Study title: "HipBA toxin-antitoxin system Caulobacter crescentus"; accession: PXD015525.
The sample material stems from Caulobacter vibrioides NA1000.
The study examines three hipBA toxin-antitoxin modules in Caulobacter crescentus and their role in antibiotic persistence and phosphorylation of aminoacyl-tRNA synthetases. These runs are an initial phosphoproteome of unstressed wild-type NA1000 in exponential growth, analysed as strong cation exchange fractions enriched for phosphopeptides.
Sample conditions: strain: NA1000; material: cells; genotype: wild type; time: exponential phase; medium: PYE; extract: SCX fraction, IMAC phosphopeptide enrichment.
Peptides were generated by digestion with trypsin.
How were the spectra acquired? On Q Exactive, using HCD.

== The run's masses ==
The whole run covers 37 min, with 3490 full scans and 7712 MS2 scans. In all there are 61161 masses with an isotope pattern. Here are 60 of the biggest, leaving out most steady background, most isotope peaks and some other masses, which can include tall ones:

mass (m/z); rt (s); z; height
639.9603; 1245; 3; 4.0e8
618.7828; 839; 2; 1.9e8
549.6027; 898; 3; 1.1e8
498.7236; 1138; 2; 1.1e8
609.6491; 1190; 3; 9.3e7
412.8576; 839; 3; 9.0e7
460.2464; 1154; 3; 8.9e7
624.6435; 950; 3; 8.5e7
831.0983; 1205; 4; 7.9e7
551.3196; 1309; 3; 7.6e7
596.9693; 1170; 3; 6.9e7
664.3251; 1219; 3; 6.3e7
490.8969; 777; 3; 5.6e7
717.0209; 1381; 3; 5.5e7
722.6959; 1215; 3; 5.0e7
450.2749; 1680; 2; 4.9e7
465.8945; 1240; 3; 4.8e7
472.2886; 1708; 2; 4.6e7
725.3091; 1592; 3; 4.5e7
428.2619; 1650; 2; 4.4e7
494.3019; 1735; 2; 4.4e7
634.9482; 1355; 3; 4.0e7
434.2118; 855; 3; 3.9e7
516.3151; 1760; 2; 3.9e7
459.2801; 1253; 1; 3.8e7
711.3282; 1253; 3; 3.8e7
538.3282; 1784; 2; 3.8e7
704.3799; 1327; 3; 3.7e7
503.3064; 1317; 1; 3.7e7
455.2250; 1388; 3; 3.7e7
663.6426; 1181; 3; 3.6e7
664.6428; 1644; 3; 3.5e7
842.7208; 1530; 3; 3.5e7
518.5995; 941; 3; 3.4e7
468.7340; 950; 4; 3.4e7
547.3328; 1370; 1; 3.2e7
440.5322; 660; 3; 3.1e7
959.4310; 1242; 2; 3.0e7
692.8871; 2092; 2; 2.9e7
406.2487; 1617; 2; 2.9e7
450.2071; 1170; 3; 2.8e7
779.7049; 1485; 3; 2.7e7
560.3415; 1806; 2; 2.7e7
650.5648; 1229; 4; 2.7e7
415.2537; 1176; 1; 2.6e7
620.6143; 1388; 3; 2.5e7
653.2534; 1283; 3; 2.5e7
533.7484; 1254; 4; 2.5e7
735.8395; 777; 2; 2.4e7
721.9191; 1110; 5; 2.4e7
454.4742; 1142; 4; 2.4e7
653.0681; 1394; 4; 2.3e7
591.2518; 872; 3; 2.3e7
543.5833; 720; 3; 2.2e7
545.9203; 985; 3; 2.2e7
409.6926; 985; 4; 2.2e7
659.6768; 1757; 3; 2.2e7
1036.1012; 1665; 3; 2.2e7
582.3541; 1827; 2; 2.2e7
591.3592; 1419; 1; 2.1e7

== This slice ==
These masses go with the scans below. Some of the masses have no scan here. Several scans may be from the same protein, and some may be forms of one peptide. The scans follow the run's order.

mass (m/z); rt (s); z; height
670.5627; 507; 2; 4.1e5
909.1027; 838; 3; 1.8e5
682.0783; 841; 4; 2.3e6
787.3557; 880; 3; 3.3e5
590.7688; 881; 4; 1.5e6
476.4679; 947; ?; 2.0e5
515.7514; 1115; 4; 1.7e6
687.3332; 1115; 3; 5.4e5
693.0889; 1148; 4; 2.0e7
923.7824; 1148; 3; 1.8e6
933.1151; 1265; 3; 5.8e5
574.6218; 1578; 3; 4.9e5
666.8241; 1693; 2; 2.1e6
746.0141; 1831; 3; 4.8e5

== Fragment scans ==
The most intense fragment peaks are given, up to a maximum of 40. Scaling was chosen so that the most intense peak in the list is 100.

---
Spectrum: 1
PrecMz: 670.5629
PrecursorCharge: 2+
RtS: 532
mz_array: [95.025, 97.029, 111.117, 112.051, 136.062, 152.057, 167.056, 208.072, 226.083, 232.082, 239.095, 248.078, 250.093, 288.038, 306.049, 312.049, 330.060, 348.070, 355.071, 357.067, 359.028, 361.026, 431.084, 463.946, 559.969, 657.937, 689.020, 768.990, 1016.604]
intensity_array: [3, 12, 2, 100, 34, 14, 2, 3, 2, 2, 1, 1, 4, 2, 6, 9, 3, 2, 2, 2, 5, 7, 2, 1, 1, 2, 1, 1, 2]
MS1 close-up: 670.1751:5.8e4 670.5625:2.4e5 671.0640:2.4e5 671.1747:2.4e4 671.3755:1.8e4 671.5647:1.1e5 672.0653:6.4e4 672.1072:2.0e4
Fragment matches: no ion series assigned
First choice: no reliable match

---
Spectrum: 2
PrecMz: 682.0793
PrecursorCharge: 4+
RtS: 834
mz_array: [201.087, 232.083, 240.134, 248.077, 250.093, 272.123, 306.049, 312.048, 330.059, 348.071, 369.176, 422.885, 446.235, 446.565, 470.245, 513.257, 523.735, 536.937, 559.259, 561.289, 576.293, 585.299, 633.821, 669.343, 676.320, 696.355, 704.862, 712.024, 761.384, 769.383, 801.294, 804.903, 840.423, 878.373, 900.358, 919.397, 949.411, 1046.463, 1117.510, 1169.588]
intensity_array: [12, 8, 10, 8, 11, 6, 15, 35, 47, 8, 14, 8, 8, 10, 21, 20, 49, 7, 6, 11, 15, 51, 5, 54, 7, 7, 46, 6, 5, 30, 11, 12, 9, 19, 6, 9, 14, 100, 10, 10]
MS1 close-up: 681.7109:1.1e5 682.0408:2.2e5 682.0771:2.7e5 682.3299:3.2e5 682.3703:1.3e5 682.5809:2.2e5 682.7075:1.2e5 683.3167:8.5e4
Fragment matches: 561.289 is y5, 676.320 is y6 +D, 878.373 is y8 +SD, 949.411 is y9 +A, 1046.463 is y10 +P, 523.735 is y10 2+, 1117.510 is y11 +A, 559.259 is y11 2+, 1169.588 is b12, 585.299 is b12 2+, 633.821 is b13 2+ +P, 422.885 is b13 3+, 669.343 is b14 2+ +A, 446.565 is b14 3+, 704.862 is b15 2+ +A, 470.245 is b15 3+, 769.383 is b16 2+ +E, 513.257 is b16 3+, 804.903 is b17 2+ +A, 536.937 is b17 3+, 840.423 is b18 2+ +A, 576.293 is b12-H2O 2+, 696.355 is b15-NH3 2+, 201.087 is internal AE, 240.134 is internal APA, 272.123 is internal EAA, 369.176 is internal APEA
First choice: KAERAPEAASSAPAAEAAPASDDGEEVK, highly likely

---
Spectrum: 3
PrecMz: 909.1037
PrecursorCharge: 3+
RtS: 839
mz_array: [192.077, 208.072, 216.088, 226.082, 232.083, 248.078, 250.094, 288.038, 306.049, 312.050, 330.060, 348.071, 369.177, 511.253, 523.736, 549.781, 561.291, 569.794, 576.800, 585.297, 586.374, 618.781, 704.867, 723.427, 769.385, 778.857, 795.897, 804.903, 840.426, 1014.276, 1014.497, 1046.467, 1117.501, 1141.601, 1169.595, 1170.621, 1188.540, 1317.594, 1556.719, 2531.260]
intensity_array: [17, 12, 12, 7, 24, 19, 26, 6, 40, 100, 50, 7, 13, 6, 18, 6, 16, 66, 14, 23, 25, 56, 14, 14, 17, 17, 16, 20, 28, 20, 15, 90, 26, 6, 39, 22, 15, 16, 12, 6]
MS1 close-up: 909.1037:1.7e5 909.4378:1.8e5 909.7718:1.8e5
Same neutral mass as scan 2, in a different charge state and at about the same time. Recurring here: scan 2's b15 2+, b16 2+, b17 2+, b18 2+, y5, y10, y10 2+ and y11.
Fragment matches: 561.291 is y5, 1046.467 is y10, 523.736 is y10 2+, 1117.501 is y11 +A, 1188.540 is y12 +A, 1317.594 is y13 +E, 1556.719 is y16 +PAA, 778.857 is y16 2+, 549.781 is b11 2+, 1169.595 is b12 +A, 585.297 is b12 2+, 704.867 is b15 2+ +PAA, 769.385 is b16 2+ +E, 804.903 is b17 2+ +A, 840.426 is b18 2+ +A, 795.897 is b17-H2O 2+, 1141.601 is a12, 369.177 is internal APEA, 511.253 is internal PAAEAA
First choice: KAERAPEAASSAPAAEAAPASDDGEEVK, highly likely

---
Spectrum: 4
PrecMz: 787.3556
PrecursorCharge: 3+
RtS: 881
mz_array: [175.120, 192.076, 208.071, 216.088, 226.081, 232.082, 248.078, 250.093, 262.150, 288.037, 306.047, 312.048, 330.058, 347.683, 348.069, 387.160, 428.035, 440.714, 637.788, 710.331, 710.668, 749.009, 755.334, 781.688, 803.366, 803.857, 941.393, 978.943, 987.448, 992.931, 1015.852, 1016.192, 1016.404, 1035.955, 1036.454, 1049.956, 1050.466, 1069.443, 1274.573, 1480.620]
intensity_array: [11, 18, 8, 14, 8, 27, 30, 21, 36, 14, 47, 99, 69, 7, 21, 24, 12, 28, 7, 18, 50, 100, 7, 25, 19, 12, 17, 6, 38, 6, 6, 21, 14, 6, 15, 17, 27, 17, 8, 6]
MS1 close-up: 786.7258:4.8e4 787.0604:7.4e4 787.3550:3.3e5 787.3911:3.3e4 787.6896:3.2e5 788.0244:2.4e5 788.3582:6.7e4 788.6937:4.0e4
Fragment matches: 175.120 is y1 +R, 262.150 is y2 +S, 347.683 is y5 2+ +FRE, 440.714 is y7 2+ +GE, 710.331 is y12 2+, 803.366 is y14 2+ +GE, 987.448 is y18 2+, 710.668 is y19 3+ +R, 749.009 is y20 3+ +D, 387.160 is b3 +DDR, 755.334 is b7, 941.393 is b9 +GE, 1069.443 is b10 +Q, 1480.620 is b14, 1049.956 is b19 2+, 1274.573 is y11-NH3, 637.788 is y11-NH3 2+, 978.943 is y18-NH3 2+, 781.688 is parent-NH3 3+, 1050.466 is b19 2+ isotope
First choice: DDRPAAEGEQPQGEGEFRESR, highly likely

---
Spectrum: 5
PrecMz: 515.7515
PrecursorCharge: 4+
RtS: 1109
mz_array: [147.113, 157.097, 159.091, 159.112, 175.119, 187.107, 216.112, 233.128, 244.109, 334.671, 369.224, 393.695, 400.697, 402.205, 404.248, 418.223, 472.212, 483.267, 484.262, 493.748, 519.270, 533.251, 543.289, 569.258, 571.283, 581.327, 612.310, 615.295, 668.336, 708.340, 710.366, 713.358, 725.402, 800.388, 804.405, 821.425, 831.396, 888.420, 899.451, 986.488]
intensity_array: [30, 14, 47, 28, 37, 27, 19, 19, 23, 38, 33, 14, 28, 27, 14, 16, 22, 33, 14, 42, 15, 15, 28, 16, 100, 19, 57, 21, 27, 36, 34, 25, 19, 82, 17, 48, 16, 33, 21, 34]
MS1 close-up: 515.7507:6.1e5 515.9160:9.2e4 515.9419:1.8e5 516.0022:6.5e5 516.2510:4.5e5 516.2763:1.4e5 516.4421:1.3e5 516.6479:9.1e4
Fragment matches: 147.113 is y1 +K, 404.248 is y4 +GTV, 713.358 is y7 +GHD, 800.388 is y8 +S, 400.697 is y8 2+, 899.451 is y9 +V, 986.488 is y10 +S, 493.748 is y10 2+, 615.295 is y12 2+ +GW, 571.283 is b5, 668.336 is b6 +P, 334.671 is b6 2+, 831.396 is b7 +Y, 888.420 is b8 +G, 187.107 is a2, 543.289 is a5, 216.112 is internal GW-CO, 244.109 is internal GW, 472.212 is internal DRAE, 159.091 is imm. W
First choice: VDRAEPYGWSVSGHDGTVK, almost certain
Likely also present: GGAHITGGGLIENPPR, 3+, precursor 515.94. Ions: 175.119 is y1, 369.224 is y3, 483.267 is y4, 612.310 is y5, 708.340 is b9, 821.425 is b10

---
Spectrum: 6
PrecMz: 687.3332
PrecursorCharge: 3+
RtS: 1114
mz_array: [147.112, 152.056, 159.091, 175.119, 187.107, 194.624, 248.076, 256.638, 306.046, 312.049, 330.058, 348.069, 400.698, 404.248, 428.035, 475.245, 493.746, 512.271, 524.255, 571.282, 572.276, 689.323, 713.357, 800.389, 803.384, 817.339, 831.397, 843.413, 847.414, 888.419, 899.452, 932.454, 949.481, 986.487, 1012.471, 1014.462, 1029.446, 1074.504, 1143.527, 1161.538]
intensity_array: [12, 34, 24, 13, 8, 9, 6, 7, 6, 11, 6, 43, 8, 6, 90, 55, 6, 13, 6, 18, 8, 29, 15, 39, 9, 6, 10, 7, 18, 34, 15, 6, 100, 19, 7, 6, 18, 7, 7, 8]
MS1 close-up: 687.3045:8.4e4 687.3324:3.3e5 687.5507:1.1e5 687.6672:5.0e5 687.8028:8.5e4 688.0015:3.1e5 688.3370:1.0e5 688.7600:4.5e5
The same neutral mass as scan 5, at another charge and at about the same time. The peaks in common include that scan's y1, y4, y7, y8, y8 2+, y9, y10 and y10 2+.
Fragment matches: 147.112 is y1 +K, 404.248 is y4 +GTV, 713.357 is y7 +GHD, 800.389 is y8 +S, 400.698 is y8 2+, 899.452 is y9 +V, 986.487 is y10 +S, 493.746 is y10 2+, 571.282 is b5, 831.397 is b7 +PY, 888.419 is b8 +G, 1074.504 is b9 +W, 1161.538 is b10 +S, 1143.527 is b10-H2O, 187.107 is a2, 159.091 is imm. W
First choice: VDRAEPYGWSVSGHDGTVK, almost certain

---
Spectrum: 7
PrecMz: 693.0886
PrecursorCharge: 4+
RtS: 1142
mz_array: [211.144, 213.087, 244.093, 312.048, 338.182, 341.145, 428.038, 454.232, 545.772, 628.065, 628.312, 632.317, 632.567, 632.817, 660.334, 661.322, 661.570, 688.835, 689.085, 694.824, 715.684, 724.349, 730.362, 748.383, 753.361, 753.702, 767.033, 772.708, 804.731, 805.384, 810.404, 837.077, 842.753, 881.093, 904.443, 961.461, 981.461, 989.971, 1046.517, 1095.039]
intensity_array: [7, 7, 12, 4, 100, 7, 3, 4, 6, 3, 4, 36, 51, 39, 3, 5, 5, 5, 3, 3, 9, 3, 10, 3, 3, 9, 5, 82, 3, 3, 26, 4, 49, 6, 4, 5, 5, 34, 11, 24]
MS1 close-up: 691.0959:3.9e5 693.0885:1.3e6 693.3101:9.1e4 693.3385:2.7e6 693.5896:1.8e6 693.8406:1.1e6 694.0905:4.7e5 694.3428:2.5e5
Fragment matches: 338.182 is y2 +YR, 545.772 is y9 2+, 724.349 is y12 2+ +ELD, 715.684 is y18 3+, 753.702 is y19 3+ +N, 772.708 is y20 3+ +G, 810.404 is y21 3+ +I, 842.753 is y22 3+ +P, 632.317 is y22 4+, 881.093 is y23 3+ +D, 244.093 is b3 +GAD, 341.145 is b4 +P, 454.232 is b5 +I, 688.835 is parent-NH3 4+, 211.144 is internal PI, 213.087 is internal DP, 632.567 is y22 4+ isotope, 632.817 is y22 4+ 2nd isotope, 689.085 is parent-NH3 4+ isotope
First choice: GADPIGNGQLNREELDRAQANPDYR, highly likely

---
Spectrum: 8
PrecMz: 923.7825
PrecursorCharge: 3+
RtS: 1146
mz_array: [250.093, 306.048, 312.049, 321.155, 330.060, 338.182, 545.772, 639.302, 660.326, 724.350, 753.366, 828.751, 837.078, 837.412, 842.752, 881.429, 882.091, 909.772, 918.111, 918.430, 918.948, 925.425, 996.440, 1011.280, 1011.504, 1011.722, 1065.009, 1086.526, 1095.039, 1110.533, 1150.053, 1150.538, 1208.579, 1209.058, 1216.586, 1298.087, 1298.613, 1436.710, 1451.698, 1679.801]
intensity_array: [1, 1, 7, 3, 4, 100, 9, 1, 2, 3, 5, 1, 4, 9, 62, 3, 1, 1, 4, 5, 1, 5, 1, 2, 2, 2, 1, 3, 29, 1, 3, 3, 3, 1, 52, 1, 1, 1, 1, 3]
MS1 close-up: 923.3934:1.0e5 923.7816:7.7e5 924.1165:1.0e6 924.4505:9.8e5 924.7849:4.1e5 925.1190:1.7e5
The same neutral mass as scan 7, at another charge and at about the same time. Recurring here: that scan's y2, y9 2+, y12 2+ and y22 3+.
Fragment matches: 338.182 is y2 +YR, 545.772 is y9 2+, 724.350 is y12 2+ +ELD, 842.752 is y22 3+, 1451.698 is b14, 1679.801 is b16 +LD, 1110.533 is b21 2+, 1216.586 is b23 2+ +PD, 1298.087 is b24 2+ +Y, 321.155 is y2-NH3, 1150.053 is b22-H2O 2+, 1150.538 is b22-NH3 2+, 918.111 is parent-NH3 3+
First choice: GADPIGNGQLNREELDRAQANPDYR, highly likely

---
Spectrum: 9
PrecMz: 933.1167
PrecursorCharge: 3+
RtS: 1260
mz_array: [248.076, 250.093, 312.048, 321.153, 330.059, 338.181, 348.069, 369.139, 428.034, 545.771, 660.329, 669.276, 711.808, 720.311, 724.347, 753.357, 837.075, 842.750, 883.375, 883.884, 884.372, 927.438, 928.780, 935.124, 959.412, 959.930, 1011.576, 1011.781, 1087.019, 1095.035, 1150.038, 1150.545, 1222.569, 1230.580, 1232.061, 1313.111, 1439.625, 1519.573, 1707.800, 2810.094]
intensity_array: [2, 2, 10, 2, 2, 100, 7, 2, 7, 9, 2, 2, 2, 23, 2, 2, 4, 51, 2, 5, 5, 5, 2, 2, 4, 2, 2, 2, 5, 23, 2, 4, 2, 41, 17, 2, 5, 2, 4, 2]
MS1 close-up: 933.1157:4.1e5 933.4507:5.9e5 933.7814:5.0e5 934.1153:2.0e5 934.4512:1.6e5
Fragment matches: no ion series assigned
First choice: none found

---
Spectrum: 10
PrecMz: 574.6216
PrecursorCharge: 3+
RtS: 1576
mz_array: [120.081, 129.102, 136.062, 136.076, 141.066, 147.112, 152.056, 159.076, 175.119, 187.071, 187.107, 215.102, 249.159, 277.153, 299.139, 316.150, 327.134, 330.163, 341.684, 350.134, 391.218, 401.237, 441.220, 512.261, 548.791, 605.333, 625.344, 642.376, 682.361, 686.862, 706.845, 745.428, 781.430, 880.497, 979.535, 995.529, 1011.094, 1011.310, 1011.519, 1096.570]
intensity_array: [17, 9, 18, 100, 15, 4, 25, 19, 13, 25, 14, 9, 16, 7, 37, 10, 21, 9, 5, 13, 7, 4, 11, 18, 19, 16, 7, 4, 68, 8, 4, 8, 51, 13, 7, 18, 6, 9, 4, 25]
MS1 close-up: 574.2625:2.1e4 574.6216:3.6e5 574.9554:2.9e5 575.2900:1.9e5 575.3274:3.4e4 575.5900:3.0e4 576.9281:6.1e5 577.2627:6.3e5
Fragment matches: 175.119 is y1 +R, 441.220 is y3 +HE, 512.261 is y4 +A, 625.344 is y5 +L, 682.361 is y6 +G, 341.684 is y6 2+, 781.430 is y7 +V, 391.218 is y7 2+, 880.497 is y8 +V, 995.529 is y9 +D, 1096.570 is y10 +T, 548.791 is y10 2+, 605.333 is y11 2+ +L, 686.862 is y12 2+ +Y, 187.071 is b2 +GE, 350.134 is b3 +Y, 159.076 is a2, 187.107 is internal DV-CO, 215.102 is internal DV, 249.159 is internal YL-CO, 277.153 is internal YL, 299.139 is internal YY-CO, 316.150 is internal TDV, 327.134 is internal YY, 330.163 is internal LTD, 136.076 is imm. Y
First choice: GEYYLTDVVGLAHER, almost certain

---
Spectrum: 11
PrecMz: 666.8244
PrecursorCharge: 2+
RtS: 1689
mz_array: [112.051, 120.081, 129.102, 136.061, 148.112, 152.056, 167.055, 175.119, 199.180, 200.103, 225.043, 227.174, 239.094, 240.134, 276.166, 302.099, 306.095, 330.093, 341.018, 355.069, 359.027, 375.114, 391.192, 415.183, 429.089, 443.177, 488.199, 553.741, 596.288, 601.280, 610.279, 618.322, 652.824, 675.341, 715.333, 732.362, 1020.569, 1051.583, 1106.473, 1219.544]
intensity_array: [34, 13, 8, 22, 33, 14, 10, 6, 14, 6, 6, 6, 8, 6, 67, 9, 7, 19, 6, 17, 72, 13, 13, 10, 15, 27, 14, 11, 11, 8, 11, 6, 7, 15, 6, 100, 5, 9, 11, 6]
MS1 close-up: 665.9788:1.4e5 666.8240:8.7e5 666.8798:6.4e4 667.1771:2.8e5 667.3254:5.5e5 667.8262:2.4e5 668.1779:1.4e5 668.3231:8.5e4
Fragment matches: 175.119 is y1 +R, 732.362 is y6, 601.280 is b6, 715.333 is y6-NH3
First choice: AVDDLSMTVPER, about even

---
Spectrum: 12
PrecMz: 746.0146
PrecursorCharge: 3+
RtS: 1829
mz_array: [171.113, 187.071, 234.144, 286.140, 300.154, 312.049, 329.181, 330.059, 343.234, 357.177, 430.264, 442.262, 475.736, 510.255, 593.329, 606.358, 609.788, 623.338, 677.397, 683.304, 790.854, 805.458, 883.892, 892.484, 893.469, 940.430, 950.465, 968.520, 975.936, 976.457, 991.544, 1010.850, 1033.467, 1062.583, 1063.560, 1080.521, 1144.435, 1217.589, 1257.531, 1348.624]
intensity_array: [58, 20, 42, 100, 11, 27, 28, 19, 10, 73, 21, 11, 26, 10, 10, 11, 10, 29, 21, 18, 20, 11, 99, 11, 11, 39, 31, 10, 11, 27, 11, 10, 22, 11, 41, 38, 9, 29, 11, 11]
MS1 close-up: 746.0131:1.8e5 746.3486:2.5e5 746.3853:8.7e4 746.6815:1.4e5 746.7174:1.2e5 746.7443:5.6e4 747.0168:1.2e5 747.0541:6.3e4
Fragment matches: 234.144 is y2 +SK, 510.255 is y4 +FE, 623.338 is y5 +L, 1080.521 is y10, 1217.589 is y11 +H, 1348.624 is y12 +M, 790.854 is y14 2+ +TM, 883.892 is y16 2+ +GE, 940.430 is y17 2+ +I, 975.936 is y18 2+ +A, 1033.467 is y19 2+ +D, 171.113 is b2 +GL, 286.140 is b3 +D, 357.177 is b4 +A, 329.181 is a4, 187.071 is internal DA, 300.154 is internal LDA
First choice: GLDAIGETMMHGGDIDLFESK, almost certain
Likely also present: NRPEDAPIGLIAVDALYSPVK, 3+, precursor 746.74. Ions: 343.234 is y3, 430.264 is y4, 593.329 is y5, 892.484 is y8, 950.465 is b9, 991.544 is y9, 1062.583 is y10, 1063.560 is b10

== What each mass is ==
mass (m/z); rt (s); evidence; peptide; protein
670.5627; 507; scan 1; not assigned; -
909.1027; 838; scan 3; KAERAPEAASSAPAAEAAPASDDGEEVK; DUF4167 domain-containing protein (A0A0H3C6N5)
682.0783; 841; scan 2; KAERAPEAASSAPAAEAAPASDDGEEVK; DUF4167 domain-containing protein (A0A0H3C6N5)
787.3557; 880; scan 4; DDRPAAEGEQPQGEGEFRESR; DUF4167 domain-containing protein (A0A0H3C6N5)
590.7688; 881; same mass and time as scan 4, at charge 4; DDRPAAEGEQPQGEGEFRESR; DUF4167 domain-containing protein (A0A0H3C6N5)
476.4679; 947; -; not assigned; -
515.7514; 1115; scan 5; VDRAEPYGWSVSGHDGTVK; M61 glycyl aminopeptidase (A0A0H3CCL1)
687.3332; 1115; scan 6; VDRAEPYGWSVSGHDGTVK; M61 glycyl aminopeptidase (A0A0H3CCL1)
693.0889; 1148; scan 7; GADPIGNGQLNREELDRAQANPDYR; Conserved hypothetical cytosolic protein (A0A0H3CET9)
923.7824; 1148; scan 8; GADPIGNGQLNREELDRAQANPDYR; Conserved hypothetical cytosolic protein (A0A0H3CET9)
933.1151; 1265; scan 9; not assigned; -
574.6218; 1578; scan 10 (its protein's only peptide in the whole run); GEYYLTDVVGLAHER; glmU (rests on one peptide)
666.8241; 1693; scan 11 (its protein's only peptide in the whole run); AVDDLSMTVPER (uncertain); ABC transporter ATP-binding cassette domain protein (A0A0H3CCZ3), if the peptide is right (rests on one peptide)
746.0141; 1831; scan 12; GLDAIGETMMHGGDIDLFESK; leuD

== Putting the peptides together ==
- Scans 2, 3 and 4: 2 peptides of DUF4167 domain-containing protein (CCNA_00920, A0A0H3C6N5). These scans cover residues 235-255 and 317-344 of its 370 residues.